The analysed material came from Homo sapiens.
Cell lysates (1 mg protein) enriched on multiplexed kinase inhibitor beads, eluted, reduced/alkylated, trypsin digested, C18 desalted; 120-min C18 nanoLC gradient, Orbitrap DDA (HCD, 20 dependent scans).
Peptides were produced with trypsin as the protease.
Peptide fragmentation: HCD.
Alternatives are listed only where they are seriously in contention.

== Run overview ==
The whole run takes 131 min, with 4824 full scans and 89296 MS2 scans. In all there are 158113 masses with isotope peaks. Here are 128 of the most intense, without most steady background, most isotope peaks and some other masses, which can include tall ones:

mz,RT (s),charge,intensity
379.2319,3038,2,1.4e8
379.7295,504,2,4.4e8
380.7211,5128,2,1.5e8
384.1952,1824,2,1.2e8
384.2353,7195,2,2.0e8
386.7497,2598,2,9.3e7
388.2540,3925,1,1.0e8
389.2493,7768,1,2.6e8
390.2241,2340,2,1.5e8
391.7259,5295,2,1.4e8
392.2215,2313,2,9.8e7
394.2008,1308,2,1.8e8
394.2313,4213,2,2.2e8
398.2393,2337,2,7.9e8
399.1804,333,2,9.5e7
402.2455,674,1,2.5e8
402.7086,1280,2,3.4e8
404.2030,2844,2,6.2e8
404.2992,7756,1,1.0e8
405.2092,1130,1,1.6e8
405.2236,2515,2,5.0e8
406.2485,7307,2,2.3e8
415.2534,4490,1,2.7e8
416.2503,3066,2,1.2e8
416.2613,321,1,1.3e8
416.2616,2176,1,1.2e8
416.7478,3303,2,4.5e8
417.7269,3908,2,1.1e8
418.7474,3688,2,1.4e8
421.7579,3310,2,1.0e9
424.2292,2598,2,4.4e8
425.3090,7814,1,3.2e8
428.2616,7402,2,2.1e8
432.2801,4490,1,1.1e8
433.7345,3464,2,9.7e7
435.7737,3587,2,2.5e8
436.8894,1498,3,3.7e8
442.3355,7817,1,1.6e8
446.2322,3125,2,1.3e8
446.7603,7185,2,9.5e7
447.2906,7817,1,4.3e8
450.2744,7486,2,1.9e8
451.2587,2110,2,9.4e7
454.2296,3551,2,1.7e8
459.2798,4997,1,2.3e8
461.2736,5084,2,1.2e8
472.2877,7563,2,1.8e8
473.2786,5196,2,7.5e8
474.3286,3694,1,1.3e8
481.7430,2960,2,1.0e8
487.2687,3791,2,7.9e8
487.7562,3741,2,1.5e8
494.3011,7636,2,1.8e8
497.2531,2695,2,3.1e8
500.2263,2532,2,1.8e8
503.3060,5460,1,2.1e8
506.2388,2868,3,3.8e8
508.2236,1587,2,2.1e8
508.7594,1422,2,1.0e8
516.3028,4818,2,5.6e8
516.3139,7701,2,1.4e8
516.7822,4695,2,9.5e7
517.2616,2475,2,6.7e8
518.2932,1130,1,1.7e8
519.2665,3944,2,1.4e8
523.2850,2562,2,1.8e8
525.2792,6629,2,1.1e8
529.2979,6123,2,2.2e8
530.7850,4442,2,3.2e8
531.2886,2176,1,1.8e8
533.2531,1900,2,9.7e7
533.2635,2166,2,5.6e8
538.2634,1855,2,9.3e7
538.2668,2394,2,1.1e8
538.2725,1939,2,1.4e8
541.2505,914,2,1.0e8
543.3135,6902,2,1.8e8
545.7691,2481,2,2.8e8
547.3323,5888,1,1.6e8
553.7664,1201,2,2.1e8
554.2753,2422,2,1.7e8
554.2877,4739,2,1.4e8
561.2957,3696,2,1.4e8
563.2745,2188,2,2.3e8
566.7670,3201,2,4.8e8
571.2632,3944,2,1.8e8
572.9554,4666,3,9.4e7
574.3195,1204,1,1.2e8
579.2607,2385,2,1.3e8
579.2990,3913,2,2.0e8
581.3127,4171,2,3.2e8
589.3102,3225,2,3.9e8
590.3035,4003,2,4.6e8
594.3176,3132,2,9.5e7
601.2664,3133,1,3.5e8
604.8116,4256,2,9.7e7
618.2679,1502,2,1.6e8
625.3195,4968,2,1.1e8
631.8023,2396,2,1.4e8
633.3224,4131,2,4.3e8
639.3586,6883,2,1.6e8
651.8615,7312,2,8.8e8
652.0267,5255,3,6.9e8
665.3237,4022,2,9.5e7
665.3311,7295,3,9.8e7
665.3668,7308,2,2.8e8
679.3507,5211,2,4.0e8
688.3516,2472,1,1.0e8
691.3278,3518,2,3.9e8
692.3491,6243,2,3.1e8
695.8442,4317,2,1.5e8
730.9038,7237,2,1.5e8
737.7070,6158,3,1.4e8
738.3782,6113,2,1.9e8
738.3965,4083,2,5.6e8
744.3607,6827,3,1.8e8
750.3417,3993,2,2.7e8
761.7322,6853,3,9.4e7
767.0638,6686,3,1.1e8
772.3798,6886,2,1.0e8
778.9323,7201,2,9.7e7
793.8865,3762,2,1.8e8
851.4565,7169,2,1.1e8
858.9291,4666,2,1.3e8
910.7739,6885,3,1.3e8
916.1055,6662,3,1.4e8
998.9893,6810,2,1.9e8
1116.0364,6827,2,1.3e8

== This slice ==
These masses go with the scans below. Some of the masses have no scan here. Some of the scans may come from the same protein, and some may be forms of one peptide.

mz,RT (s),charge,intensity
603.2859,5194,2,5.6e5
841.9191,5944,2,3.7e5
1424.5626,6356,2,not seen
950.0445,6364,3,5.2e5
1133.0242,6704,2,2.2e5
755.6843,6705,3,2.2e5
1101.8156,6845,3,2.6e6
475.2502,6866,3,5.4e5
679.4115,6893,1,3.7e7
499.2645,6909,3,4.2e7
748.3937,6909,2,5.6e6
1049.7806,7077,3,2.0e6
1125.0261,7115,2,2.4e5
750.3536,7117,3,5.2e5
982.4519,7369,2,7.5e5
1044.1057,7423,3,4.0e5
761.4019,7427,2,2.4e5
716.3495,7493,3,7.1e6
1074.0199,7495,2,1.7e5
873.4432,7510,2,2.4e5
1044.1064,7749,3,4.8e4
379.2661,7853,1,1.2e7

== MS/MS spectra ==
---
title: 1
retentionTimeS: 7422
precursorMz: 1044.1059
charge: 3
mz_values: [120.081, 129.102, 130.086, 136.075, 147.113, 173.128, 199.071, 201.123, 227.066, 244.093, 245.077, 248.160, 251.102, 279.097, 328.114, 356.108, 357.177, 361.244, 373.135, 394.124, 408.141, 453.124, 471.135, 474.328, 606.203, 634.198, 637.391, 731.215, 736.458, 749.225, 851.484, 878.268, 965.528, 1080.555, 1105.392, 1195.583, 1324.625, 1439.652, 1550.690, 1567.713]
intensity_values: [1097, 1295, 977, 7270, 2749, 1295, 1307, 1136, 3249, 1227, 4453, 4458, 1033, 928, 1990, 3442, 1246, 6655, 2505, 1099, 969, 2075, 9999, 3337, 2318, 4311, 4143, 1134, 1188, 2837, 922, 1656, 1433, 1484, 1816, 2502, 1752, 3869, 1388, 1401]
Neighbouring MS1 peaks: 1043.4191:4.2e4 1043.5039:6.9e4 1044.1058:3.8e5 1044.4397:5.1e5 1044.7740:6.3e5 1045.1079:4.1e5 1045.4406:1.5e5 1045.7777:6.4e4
Call: [-17.0265]-QDEDYDEQVEESLQDEDDNDVYILTK, probability 99%
Source protein: Importin-5 (IPO5, O00410)
Fragment assignments: {"147.113": "y1+ +K", "248.160": "y2+ +T", "361.244": "y3+ +L", "474.328": "y4+ +I", "637.391": "y5+ +Y", "736.458": "y6+ +V", "851.484": "y7+ +D", "965.528": "y8+ +N", "1080.555": "y9+ +D", "1195.583": "y10+ +D", "1324.625": "y11+ +E", "1439.652": "y12+ +D", "1567.713": "y13+ +Q", "227.066": "b2+ +[-17.0265]-QD", "356.108": "b3+ +E", "471.135": "b4+ +D", "634.198": "b5+ +Y", "749.225": "b6+ +D", "878.268": "b7+ +E", "1105.392": "b9+ +QV", "129.102": "y1-H2O+", "130.086": "y1-NH3+", "1550.690": "y13-NH3+", "453.124": "b4-H2O+", "731.215": "b6-H2O+", "199.071": "a2+", "328.114": "a3+", "606.203": "a5+", "173.128": "internal-SL-CO", "201.123": "internal-SL", "244.093": "internal-QD", "245.077": "internal-DE", "251.102": "internal-DY-CO", "279.097": "internal-DY", "357.177": "internal-EQV", "373.135": "internal-DEQ", "394.124": "internal-DYD", "408.141": "internal-EDY", "136.075": "imm Y"}

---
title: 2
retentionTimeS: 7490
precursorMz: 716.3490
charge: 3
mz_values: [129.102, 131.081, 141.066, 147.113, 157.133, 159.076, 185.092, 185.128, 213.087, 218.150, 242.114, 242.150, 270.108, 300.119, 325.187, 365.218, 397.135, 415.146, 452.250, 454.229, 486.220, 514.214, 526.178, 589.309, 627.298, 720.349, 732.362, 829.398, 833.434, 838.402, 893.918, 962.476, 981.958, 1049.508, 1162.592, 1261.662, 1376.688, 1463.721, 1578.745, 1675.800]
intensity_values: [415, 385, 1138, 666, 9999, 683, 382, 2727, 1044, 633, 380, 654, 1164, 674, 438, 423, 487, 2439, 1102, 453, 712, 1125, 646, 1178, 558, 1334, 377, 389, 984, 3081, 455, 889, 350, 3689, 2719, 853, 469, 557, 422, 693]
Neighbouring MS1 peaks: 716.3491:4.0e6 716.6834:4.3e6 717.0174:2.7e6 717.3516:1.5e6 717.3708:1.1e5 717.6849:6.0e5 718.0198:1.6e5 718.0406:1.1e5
Call: AIGTEPDSDVLSEIMHSFAK, probability 99%
Source protein: Importin-5 (IPO5, O00410)
Fragment assignments: {"147.113": "y1+ +K", "218.150": "y2+ +A", "365.218": "y3+ +F", "452.250": "y4+ +S", "589.309": "y5+ +H", "720.349": "y6+ +M", "833.434": "y7+ +I", "962.476": "y8+ +E", "1049.508": "y9+ +S", "1162.592": "y10+ +L", "1261.662": "y11+ +V", "1376.688": "y12+ +D", "1463.721": "y13+ +S", "732.362": "y13++", "1578.745": "y14+ +D", "1675.800": "y15+ +P", "838.402": "y15++", "981.958": "y18++ +GTE", "185.128": "b2+ +AI", "242.150": "b3+ +G", "129.102": "y1-H2O+", "829.398": "y15-H2O++", "893.918": "y16-H2O++", "325.187": "b4-H2O+", "454.229": "b5-H2O+", "157.133": "a2+", "131.081": "internal-GT-CO", "141.066": "internal-GT-H2O", "159.076": "internal-GT", "185.092": "internal-PD-CO", "213.087": "internal-PD", "300.119": "internal-PDS", "415.146": "internal-PDSD", "514.214": "internal-PDSDV", "627.298": "internal-PDSDVL"}

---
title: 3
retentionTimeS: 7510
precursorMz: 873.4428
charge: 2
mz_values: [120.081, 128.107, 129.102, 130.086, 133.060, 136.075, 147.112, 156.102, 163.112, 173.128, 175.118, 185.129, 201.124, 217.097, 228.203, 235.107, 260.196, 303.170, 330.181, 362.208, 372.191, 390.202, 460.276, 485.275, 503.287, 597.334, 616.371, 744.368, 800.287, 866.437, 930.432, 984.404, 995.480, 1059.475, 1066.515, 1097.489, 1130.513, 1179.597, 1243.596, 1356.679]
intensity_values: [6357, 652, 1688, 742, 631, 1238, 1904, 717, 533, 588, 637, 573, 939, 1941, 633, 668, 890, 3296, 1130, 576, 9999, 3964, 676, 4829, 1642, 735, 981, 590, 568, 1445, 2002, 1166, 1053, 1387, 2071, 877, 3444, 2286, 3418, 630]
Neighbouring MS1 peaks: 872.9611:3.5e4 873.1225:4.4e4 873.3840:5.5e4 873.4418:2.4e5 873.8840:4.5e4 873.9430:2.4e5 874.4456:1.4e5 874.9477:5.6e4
Call: [+42.0106]-IFSIIAEGEM[+15.9949]HEAIK, probability 90%
Source protein: Importin-5 (IPO5, O00410)
Fragment assignments: {"147.112": "y1+ +K", "260.196": "y2+ +I", "460.276": "y4+ +EA", "597.334": "y5+ +H", "744.368": "y6+ +M[+15.9949]", "930.432": "y8+ +GE", "1059.475": "y9+ +E", "1130.513": "y10+ +A", "1243.596": "y11+ +I", "1356.679": "y12+ +I", "156.102": "b1+ +[+42.0106]-I", "303.170": "b2+ +F", "390.202": "b3+ +S", "503.287": "b4+ +I", "616.371": "b5+ +I", "129.102": "y1-H2O+", "130.086": "y1-NH3+", "866.437": "y8-CH4SO+", "995.480": "y9-CH4SO+", "1066.515": "y10-CH4SO+", "1179.597": "y11-CH4SO+", "372.191": "b3-H2O+", "485.275": "b4-H2O+", "128.107": "a1+", "362.208": "a3+", "173.128": "internal-SI-CO", "185.129": "internal-IA", "201.124": "internal-SI", "217.097": "internal-FS-H2O", "235.107": "internal-FS", "120.081": "imm F"}

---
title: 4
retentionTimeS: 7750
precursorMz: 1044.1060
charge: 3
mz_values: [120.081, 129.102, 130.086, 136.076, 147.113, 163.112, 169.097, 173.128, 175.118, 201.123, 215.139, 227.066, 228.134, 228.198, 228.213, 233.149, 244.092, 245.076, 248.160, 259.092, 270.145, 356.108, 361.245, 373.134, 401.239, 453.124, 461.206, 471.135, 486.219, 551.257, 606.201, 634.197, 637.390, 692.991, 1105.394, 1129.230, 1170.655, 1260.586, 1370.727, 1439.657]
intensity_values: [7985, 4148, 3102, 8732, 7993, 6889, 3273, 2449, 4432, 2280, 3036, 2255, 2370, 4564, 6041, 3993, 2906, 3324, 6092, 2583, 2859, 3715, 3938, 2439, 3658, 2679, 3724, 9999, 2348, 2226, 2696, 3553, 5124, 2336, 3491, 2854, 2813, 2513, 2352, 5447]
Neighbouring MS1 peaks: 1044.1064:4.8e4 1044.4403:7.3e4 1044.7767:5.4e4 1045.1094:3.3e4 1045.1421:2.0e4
Same precursor as scan 1, but 5 min later. Shared peaks include scan 1's b4+, b5+, b9+, y1+, y2+, y3+, y5+ and y12+.
Call: [-17.0265]-QDEDYDEQVEESLQDEDDNDVYILTK, probability 90%
Source protein: Importin-5 (IPO5, O00410)
Fragment assignments: {"147.113": "y1+ +K", "248.160": "y2+ +T", "361.245": "y3+ +L", "637.390": "y5+ +YI", "1439.657": "y12+", "227.066": "b2+ +[-17.0265]-QD", "356.108": "b3+ +E", "471.135": "b4+ +D", "634.197": "b5+ +Y", "1105.394": "b9+", "129.102": "y1-H2O+", "130.086": "y1-NH3+", "453.124": "b4-H2O+", "606.201": "a5+", "173.128": "internal-SL-CO", "201.123": "internal-SL", "215.139": "internal-LT", "228.134": "internal-QV", "244.092": "internal-QD", "245.076": "internal-DE", "259.092": "internal-EE", "373.134": "internal-DEQ", "486.219": "internal-EQVE", "136.076": "imm Y"}

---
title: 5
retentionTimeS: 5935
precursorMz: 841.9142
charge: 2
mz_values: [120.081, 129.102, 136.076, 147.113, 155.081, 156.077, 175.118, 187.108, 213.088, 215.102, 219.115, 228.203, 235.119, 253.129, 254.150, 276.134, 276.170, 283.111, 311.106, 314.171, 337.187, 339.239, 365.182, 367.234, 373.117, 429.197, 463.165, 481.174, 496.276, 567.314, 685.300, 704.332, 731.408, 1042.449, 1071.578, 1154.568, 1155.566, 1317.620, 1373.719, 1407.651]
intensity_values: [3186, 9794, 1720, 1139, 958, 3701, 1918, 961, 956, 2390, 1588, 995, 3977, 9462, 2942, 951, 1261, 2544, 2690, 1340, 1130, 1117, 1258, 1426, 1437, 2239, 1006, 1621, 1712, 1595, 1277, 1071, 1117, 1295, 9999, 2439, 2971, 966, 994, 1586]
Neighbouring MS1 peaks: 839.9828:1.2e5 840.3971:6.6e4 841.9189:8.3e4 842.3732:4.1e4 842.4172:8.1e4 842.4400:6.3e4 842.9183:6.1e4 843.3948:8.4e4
Call: FKPDC[+57.0215]VNVEEVLPH, probability 80% or none of these, probability 20%
Source protein: Importin-5 (IPO5, O00410), if the peptide is right
Fragment assignments: {"156.077": "y1+ +H", "253.129": "y2+ +P", "1407.651": "y12+", "704.332": "y12++", "276.170": "b2+ +FK", "1317.620": "b11+", "235.119": "y2-H2O+", "373.117": "internal-PDC[+57.0215]", "685.300": "internal-PDC[+57.0215]VNV", "120.081": "imm F"}

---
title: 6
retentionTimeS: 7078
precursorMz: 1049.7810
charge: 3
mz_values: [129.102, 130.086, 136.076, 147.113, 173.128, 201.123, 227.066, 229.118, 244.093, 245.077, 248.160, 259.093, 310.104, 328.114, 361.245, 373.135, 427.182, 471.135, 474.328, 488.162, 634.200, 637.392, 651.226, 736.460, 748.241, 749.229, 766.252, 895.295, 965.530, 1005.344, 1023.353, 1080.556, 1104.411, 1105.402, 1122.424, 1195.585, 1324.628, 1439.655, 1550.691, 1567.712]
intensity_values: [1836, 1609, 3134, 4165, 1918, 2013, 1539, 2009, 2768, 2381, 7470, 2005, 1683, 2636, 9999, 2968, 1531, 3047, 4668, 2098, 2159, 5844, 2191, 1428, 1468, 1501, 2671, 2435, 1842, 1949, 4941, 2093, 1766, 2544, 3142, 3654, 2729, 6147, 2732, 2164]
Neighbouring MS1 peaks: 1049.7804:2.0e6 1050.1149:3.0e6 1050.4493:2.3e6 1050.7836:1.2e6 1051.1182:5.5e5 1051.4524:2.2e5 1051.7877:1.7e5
Compared with scan 4, the neutral mass is about 17.03 Da heavier. Recurring here: that scan's y1+, y2+, y3+, y5+ and y12+. Shifted by that mass: that scan's b2+ to 244.093, b3+ to 373.135, b4+ to 488.162, b5+ to 651.226, b9+ to 1122.424.
Call: QDEDYDEQVEESLQDEDDNDVYILTK, probability 99%
Source protein: Importin-5 (IPO5, O00410)
Fragment assignments: {"147.113": "y1+ +K", "248.160": "y2+ +T", "361.245": "y3+ +L", "474.328": "y4+ +I", "637.392": "y5+ +Y", "736.460": "y6+ +V", "965.530": "y8+ +ND", "1080.556": "y9+ +D", "1195.585": "y10+ +D", "1324.628": "y11+ +E", "1439.655": "y12+ +D", "1567.712": "y13+ +Q", "244.093": "b2+ +QD", "373.135": "b3+ +E", "488.162": "b4+ +D", "651.226": "b5+ +Y", "766.252": "b6+ +D", "895.295": "b7+ +E", "1023.353": "b8+ +Q", "1122.424": "b9+ +V", "129.102": "y1-H2O+", "130.086": "y1-NH3+", "1550.691": "y13-NH3+", "227.066": "b2-NH3+", "471.135": "b4-NH3+", "634.200": "b5-NH3+", "748.241": "b6-H2O+", "749.229": "b6-NH3+", "1005.344": "b8-H2O+", "1104.411": "b9-H2O+", "1105.402": "b9-NH3+", "173.128": "internal-SL-CO", "201.123": "internal-SL", "229.118": "internal-VE", "245.077": "internal-DE", "259.093": "internal-EE", "136.076": "imm Y"}

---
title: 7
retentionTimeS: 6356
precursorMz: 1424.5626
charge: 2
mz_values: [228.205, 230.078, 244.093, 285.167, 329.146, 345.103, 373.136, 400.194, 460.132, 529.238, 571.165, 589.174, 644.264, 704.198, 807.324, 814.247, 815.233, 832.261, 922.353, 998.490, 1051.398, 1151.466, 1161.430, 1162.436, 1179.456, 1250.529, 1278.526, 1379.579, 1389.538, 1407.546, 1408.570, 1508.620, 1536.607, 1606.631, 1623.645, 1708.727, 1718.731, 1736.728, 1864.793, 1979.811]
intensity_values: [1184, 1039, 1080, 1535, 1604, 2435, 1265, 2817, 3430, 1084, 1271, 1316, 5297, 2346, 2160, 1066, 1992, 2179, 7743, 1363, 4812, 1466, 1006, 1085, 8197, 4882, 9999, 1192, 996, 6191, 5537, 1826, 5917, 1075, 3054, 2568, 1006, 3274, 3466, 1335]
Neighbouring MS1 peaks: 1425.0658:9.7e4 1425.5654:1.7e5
Call: RQDEDYDEQVEESLQDEDDNDVY, probability 99%
Source protein: Importin-5 (IPO5, O00410)
Fragment assignments: {"285.167": "b2+ +RQ", "400.194": "b3+ +D", "529.238": "b4+ +E", "644.264": "b5+ +D", "807.324": "b6+ +Y", "922.353": "b7+ +D", "1051.398": "b8+ +E", "1179.456": "b9+ +Q", "1278.526": "b10+ +V", "1536.607": "b12+ +EE", "1623.645": "b13+ +S", "1736.728": "b14+ +L", "1864.793": "b15+ +Q", "1979.811": "b16+ +D", "1162.436": "b9-NH3+", "1718.731": "b14-H2O+", "1151.466": "a9+", "1250.529": "a10+", "1508.620": "a12+", "1708.727": "a14+", "230.078": "internal-DN", "244.093": "internal-QD", "329.146": "internal-NDV", "345.103": "internal-DDN", "373.136": "internal-QDE", "460.132": "internal-DDND"}

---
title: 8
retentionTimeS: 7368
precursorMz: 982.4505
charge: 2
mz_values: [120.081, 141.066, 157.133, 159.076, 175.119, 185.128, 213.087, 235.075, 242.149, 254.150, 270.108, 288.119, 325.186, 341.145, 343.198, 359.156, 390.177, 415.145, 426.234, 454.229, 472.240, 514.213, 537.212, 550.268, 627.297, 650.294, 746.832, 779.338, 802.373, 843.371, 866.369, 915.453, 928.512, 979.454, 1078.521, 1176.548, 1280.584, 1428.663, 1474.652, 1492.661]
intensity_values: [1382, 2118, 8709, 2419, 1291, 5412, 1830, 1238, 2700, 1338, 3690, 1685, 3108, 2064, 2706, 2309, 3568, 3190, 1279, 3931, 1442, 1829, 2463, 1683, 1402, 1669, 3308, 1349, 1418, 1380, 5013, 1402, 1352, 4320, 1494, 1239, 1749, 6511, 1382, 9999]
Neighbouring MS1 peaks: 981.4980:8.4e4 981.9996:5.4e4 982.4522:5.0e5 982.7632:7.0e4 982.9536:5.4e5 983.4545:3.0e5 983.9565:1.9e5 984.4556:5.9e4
Against scan 2, the neutral mass is about 183.14 Da lighter. The peaks in common include scan 2's b2+ and b3+. Moved by the same mass: scan 2's y6+ to 537.212 (y4+ here), y7+ to 650.294 (y5+ here), y8+ to 779.338 (y6+ here), y9+ to 866.369 (y7+ here), y10+ to 979.454 (y8+ here).
Call: AIGTEPDSDVLSEIM[+15.9949]HSF, probability 99%
Source protein: Importin-5 (IPO5, O00410)
Fragment assignments: {"390.177": "y3+ +HSF", "537.212": "y4+ +M[+15.9949]", "650.294": "y5+ +I", "779.338": "y6+ +E", "866.369": "y7+ +S", "979.454": "y8+ +L", "1078.521": "y9+ +V", "1280.584": "y11+ +SD", "1492.661": "y13+ +PD", "746.832": "y13++", "185.128": "b2+ +AI", "242.149": "b3+ +G", "343.198": "b4+ +T", "472.240": "b5+ +E", "802.373": "y7-CH4SO+", "915.453": "y8-CH4SO+", "1428.663": "y13-CH4SO+", "1474.652": "y13-H2O+", "325.186": "b4-H2O+", "454.229": "b5-H2O+", "157.133": "a2+", "141.066": "internal-GT-H2O", "159.076": "internal-GT", "213.087": "internal-PD", "270.108": "internal-GTE-H2O", "288.119": "internal-GTE", "415.145": "internal-PDSD", "514.213": "internal-PDSDV", "627.297": "internal-PDSDVL", "120.081": "imm F"}

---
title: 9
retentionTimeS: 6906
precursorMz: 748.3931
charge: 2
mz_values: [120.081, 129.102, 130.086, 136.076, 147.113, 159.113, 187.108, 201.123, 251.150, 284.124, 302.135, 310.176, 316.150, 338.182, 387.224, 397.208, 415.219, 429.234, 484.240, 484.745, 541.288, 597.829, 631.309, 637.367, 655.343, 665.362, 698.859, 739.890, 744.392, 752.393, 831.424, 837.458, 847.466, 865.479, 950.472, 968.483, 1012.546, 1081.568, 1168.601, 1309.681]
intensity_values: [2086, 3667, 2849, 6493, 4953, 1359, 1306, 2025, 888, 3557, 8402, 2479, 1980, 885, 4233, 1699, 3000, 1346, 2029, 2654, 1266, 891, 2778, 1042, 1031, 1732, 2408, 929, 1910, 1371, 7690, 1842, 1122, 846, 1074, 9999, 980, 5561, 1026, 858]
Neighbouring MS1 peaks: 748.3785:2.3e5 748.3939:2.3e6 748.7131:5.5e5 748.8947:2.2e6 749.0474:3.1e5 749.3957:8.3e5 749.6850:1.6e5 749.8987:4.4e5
Call: VSDILHSIFSSYK, probability 99%
Source protein: Importin-5 (IPO5, O00410)
Fragment assignments: {"147.113": "y1+ +K", "310.176": "y2+ +Y", "397.208": "y3+ +S", "484.240": "y4+ +S", "631.309": "y5+ +F", "744.392": "y6+ +I", "831.424": "y7+ +S", "968.483": "y8+ +H", "484.745": "y8++", "1081.568": "y9+ +L", "541.288": "y9++", "597.829": "y10++ +I", "1309.681": "y11+ +D", "655.343": "y11++", "698.859": "y12++ +S", "187.108": "b2+ +VS", "302.135": "b3+ +D", "415.219": "b4+ +I", "665.362": "b6+ +LH", "752.393": "b7+ +S", "865.479": "b8+ +I", "1012.546": "b9+ +F", "129.102": "y1-H2O+", "130.086": "y1-NH3+", "950.472": "y8-H2O+", "284.124": "b3-H2O+", "847.466": "b8-H2O+", "1168.601": "b11-H2O+", "159.113": "a2+", "387.224": "a4+", "637.367": "a6+", "201.123": "internal-SI", "251.150": "internal-LH", "316.150": "internal-SDI", "338.182": "internal-LHS", "429.234": "internal-SDIL", "120.081": "imm F", "136.076": "imm Y"}

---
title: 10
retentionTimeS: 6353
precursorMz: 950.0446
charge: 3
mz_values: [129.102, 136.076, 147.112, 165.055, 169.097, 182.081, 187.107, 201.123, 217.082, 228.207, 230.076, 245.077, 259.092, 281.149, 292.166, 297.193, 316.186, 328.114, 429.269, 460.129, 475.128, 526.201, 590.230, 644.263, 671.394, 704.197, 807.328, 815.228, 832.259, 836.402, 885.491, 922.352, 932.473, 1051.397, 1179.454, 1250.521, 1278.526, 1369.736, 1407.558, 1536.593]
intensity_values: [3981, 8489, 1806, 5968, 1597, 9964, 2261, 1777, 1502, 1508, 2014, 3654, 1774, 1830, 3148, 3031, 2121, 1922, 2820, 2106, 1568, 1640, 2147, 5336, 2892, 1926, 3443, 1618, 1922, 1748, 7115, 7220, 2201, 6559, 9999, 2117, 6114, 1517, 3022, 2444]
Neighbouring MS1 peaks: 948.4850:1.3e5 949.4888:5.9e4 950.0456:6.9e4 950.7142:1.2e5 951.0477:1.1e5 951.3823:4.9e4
The same neutral mass as scan 7, in a different charge state and at about the same time. Recurring here: scan 7's b5+, b6+, b7+, b8+, b9+, b10+ and b12+.
Call: RQDEDYDEQVEESLQDEDDNDVY, probability 90%
Source protein: Importin-5 (IPO5, O00410)
Fragment assignments: {"182.081": "y1+ +Y", "281.149": "y2+ +V", "644.263": "b5+", "807.328": "b6+ +Y", "922.352": "b7+ +D", "1051.397": "b8+ +E", "526.201": "b8++", "1179.454": "b9+ +Q", "590.230": "b9++", "1278.526": "b10+ +V", "1407.558": "b11+ +E", "1536.593": "b12+ +E", "1250.521": "a10+", "201.123": "internal-SL", "217.082": "internal-ES", "230.076": "internal-DN", "245.077": "internal-DE", "259.092": "internal-EE", "460.129": "internal-DDND", "475.128": "internal-DEDD", "136.076": "imm Y"}

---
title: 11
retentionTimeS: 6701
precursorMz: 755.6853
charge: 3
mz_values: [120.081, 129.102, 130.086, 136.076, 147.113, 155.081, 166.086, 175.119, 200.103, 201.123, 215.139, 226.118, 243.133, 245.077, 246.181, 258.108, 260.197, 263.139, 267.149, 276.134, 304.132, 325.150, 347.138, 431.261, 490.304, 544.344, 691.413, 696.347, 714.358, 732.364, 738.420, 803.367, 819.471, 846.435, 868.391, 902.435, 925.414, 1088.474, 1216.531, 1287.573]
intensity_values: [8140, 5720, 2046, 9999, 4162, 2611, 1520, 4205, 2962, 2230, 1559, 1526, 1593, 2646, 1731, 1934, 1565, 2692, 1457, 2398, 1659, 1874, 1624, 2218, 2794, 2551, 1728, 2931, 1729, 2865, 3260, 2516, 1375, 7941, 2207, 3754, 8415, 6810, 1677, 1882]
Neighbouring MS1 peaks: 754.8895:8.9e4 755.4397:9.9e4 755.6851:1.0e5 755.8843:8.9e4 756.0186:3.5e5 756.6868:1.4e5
Call: QAAAYGLGVM[+15.9949]AQYGGDNYRPF, probability 99%
Source protein: Importin-5 (IPO5, O00410)
Fragment assignments: {"166.086": "y1+ +F", "263.139": "y2+ +P", "696.347": "y5+ +NYR", "868.391": "y7+ +GD", "925.414": "y8+ +G", "1088.474": "y9+ +Y", "1216.531": "y10+ +Q", "1287.573": "y11+ +A", "200.103": "b2+ +QA", "732.364": "b8+", "325.150": "b4-NH3+", "714.358": "b8-H2O+", "304.132": "internal-GVM[+15.9949]", "347.138": "internal-M[+15.9949]AQ", "120.081": "imm F", "136.076": "imm Y"}

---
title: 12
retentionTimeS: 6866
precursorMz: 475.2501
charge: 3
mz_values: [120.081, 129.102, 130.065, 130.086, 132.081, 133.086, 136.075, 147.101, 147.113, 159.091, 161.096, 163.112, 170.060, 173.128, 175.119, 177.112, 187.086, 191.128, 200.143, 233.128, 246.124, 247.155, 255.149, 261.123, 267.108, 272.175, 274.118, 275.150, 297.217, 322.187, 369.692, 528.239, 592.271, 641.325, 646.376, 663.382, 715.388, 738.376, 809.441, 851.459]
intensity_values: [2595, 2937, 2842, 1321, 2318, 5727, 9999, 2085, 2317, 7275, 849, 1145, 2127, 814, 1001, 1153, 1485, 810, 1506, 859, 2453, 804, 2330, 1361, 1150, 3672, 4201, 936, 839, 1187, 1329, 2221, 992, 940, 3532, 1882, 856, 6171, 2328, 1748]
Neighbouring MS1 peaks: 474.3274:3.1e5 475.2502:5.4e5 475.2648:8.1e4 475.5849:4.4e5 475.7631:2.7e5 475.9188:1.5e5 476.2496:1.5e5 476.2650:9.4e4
Call: WLSWLPLHEDK, probability 98%
Source protein: Importin-5 (IPO5, O00410) (or a close relative)
Fragment assignments: {"147.113": "y1+ +K", "528.239": "y4+ +HED", "641.325": "y5+ +L", "738.376": "y6+ +P", "369.692": "y6++", "851.459": "y7+ +L", "129.102": "y1-H2O+", "130.086": "y1-NH3+", "187.086": "y3-H2O++", "272.175": "a2+", "592.271": "internal-PLHED", "159.091": "imm W"}

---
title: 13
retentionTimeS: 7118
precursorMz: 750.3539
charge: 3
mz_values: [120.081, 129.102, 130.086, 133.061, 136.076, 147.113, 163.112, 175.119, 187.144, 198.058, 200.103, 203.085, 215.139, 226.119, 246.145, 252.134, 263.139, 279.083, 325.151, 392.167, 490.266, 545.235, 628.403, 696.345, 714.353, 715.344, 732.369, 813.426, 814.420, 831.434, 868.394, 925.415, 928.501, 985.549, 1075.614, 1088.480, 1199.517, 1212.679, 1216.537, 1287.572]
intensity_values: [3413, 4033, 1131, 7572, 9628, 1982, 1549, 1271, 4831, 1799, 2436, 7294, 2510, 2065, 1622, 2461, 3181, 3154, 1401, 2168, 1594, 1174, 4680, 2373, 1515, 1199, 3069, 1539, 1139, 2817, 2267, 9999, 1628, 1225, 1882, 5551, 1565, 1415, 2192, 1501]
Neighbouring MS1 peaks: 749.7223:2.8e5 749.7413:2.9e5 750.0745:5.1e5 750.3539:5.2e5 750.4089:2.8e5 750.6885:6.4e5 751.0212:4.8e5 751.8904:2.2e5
Compared with scan 11, this peptide measures about 15.99 Da lighter. The peaks in common include that scan's b8+, y2+, y5+, y7+, y8+, y9+, y10+ and y11+.
Call: QAAAYGLGVMAQYGGDNYRPF, probability 99%
Source protein: Importin-5 (IPO5, O00410)
Fragment assignments: {"263.139": "y2+ +PF", "696.345": "y5+ +NYR", "868.394": "y7+ +GD", "925.415": "y8+ +G", "1088.480": "y9+ +Y", "1216.537": "y10+ +Q", "1287.572": "y11+ +A", "200.103": "b2+ +QA", "732.369": "b8+", "831.434": "b9+ +V", "1199.517": "y10-NH3+", "325.151": "b4-NH3+", "545.235": "b6-NH3+", "714.353": "b8-H2O+", "715.344": "b8-NH3+", "813.426": "b9-H2O+", "203.085": "internal-MA", "120.081": "imm F", "136.076": "imm Y"}

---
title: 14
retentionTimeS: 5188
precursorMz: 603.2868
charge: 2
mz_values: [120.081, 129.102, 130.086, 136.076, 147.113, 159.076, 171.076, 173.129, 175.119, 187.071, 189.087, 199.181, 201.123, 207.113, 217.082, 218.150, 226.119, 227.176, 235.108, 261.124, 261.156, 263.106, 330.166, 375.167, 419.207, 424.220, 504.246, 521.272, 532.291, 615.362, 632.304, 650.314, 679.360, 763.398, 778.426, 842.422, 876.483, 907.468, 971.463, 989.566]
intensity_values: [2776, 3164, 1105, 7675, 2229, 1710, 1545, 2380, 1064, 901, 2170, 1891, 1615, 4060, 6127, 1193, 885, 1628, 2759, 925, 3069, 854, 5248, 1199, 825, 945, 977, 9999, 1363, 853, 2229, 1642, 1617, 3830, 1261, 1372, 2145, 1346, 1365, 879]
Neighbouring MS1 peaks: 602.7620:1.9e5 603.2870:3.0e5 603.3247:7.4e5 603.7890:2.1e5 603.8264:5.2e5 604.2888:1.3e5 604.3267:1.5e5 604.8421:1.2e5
Call: YAEYFLRPM[+15.9949], probability 90%
Source protein: Importin-5 (IPO5, O00410)
Fragment assignments: {"263.106": "y2+ +PM[+15.9949]", "419.207": "y3+ +R", "532.291": "y4+ +L", "679.360": "y5+ +F", "842.422": "y6+ +Y", "971.463": "y7+ +E", "235.108": "b2+ +YA", "615.362": "y5-CH4SO+", "778.426": "y6-CH4SO+", "907.468": "y7-CH4SO+", "207.113": "a2+", "424.220": "internal-YFL", "120.081": "imm F", "136.076": "imm Y"}

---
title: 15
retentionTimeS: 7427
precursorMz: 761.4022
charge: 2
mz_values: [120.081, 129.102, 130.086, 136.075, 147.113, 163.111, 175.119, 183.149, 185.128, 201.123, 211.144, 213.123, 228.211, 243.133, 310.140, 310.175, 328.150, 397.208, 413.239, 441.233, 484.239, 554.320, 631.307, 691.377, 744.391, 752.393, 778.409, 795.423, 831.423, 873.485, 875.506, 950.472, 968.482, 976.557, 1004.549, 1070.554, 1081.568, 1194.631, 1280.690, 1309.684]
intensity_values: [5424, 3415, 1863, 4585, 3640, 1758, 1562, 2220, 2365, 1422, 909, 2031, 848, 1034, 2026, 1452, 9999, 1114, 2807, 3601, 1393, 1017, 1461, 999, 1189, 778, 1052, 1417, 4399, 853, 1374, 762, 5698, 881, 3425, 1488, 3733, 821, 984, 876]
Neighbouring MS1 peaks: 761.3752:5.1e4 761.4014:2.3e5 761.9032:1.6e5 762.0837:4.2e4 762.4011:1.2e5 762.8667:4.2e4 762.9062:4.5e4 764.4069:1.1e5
Compared with scan 9, this peptide measures about 26.02 Da heavier. The peaks in common include scan 9's y3+, y4+, y5+, y6+, y7+, y8+, y9+ and y11+. Shifted by that mass: that scan's b2+ to 213.123, b3+ to 328.150, b4+ to 441.233, b6+ to 691.377, b7+ to 778.409.
Call: [+26.0157]-VSDILHSIFSSYK, probability 90%
Source protein: Importin-5 (IPO5, O00410)
Fragment assignments: {"147.113": "y1+ +K", "310.175": "y2+ +Y", "397.208": "y3+ +S", "484.239": "y4+ +S", "631.307": "y5+ +F", "744.391": "y6+ +I", "831.423": "y7+ +S", "968.482": "y8+ +H", "1081.568": "y9+ +L", "1309.684": "y11+ +DI", "213.123": "b2+ +[+26.0157]-VS", "328.150": "b3+ +D", "441.233": "b4+ +I", "554.320": "b5+ +L", "691.377": "b6+ +H", "778.409": "b7+ +S", "129.102": "y1-H2O+", "130.086": "y1-NH3+", "950.472": "y8-H2O+", "310.140": "b3-H2O+", "873.485": "b8-H2O+", "185.128": "a2+", "413.239": "a4+", "752.393": "p-H2O++", "201.123": "internal-SI", "120.081": "imm F", "136.075": "imm Y"}

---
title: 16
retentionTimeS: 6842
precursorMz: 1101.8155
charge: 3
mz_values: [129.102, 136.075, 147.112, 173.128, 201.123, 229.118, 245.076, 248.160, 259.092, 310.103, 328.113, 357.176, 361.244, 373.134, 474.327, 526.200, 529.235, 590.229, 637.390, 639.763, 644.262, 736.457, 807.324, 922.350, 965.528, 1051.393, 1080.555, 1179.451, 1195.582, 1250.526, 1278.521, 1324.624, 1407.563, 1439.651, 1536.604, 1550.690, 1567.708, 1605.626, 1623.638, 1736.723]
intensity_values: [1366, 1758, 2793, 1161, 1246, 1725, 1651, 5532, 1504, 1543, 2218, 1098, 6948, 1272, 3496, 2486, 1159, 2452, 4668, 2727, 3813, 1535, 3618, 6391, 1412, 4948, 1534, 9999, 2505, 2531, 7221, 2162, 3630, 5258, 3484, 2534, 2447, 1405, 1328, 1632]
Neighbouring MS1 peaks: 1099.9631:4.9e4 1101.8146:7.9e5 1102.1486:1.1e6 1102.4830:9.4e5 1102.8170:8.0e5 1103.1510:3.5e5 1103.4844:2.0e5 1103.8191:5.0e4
Relative to scan 6, the neutral mass is about 156.10 Da heavier. Shared peaks include scan 6's y5+, y6+, y8+, y9+, y10+, y11+, y12+ and y13+. Shifted by that mass: scan 6's b3+ to 529.235 (b4+ here), b4+ to 644.262 (b5+ here), b5+ to 807.324 (b6+ here), b6+ to 922.350 (b7+ here), b7+ to 1051.393 (b8+ here).
Call: RQDEDYDEQVEESLQDEDDNDVYILTK, probability 99%
Source protein: Importin-5 (IPO5, O00410)
Fragment assignments: {"147.112": "y1+ +K", "248.160": "y2+ +T", "361.244": "y3+ +L", "474.327": "y4+ +I", "637.390": "y5+ +Y", "736.457": "y6+ +V", "965.528": "y8+ +ND", "1080.555": "y9+ +D", "1195.582": "y10+ +D", "1324.624": "y11+ +E", "1439.651": "y12+ +D", "1567.708": "y13+ +Q", "529.235": "b4+", "644.262": "b5+ +D", "807.324": "b6+ +Y", "922.350": "b7+ +D", "1051.393": "b8+ +E", "526.200": "b8++", "1179.451": "b9+ +Q", "590.229": "b9++", "1278.521": "b10+ +V", "639.763": "b10++", "1407.563": "b11+ +E", "1536.604": "b12+ +E", "1623.638": "b13+ +S", "1736.723": "b14+ +L", "129.102": "y1-H2O+", "1550.690": "y13-NH3+", "1605.626": "b13-H2O+", "1250.526": "a10+", "173.128": "internal-SL-CO", "201.123": "internal-SL", "229.118": "internal-VE", "245.076": "internal-DE", "259.092": "internal-EE", "357.176": "internal-EQV", "373.134": "internal-QDE", "136.075": "imm Y"}

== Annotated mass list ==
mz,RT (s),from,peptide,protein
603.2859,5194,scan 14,YAEYFLRPM[+15.9949],IPO5
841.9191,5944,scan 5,FKPDC[+57.0215]VNVEEVLPH (uncertain),"IPO5, if the peptide is right"
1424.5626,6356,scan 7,RQDEDYDEQVEESLQDEDDNDVY,IPO5
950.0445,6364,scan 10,RQDEDYDEQVEESLQDEDDNDVY,IPO5
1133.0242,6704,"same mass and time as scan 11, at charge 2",QAAAYGLGVM[+15.9949]AQYGGDNYRPF,IPO5
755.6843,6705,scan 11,QAAAYGLGVM[+15.9949]AQYGGDNYRPF,IPO5
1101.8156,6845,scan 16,RQDEDYDEQVEESLQDEDDNDVYILTK,IPO5
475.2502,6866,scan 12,WLSWLPLHEDK,IPO5 (or a close relative)
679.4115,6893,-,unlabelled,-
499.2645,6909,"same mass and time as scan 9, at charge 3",VSDILHSIFSSYK,IPO5
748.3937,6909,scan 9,VSDILHSIFSSYK,IPO5
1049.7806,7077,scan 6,QDEDYDEQVEESLQDEDDNDVYILTK,IPO5
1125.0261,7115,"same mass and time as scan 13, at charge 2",QAAAYGLGVMAQYGGDNYRPF,IPO5
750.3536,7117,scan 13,QAAAYGLGVMAQYGGDNYRPF,IPO5
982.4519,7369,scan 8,AIGTEPDSDVLSEIM[+15.9949]HSF,IPO5
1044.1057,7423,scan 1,[-17.0265]-QDEDYDEQVEESLQDEDDNDVYILTK,IPO5
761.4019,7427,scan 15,[+26.0157]-VSDILHSIFSSYK,IPO5
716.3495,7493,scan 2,AIGTEPDSDVLSEIMHSFAK,IPO5
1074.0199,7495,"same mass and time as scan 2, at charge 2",AIGTEPDSDVLSEIMHSFAK,IPO5
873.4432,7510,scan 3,[+42.0106]-IFSIIAEGEM[+15.9949]HEAIK,IPO5
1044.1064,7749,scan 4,[-17.0265]-QDEDYDEQVEESLQDEDDNDVYILTK,IPO5
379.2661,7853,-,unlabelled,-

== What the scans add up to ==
- Scans 1, 2, 3, 4, 6, 7, 8, 9, 10, 11, 12, 13, 14, 15 and 16: 10 peptides of Importin-5 (IPO5, O00410). These scans cover residues 756-775, 815-854, 902-910, 923-943, 996-1006 and 1038-1052 of its 1097 residues. 1 of the peptides could also come from a close relative. Scan 5 may belong here too.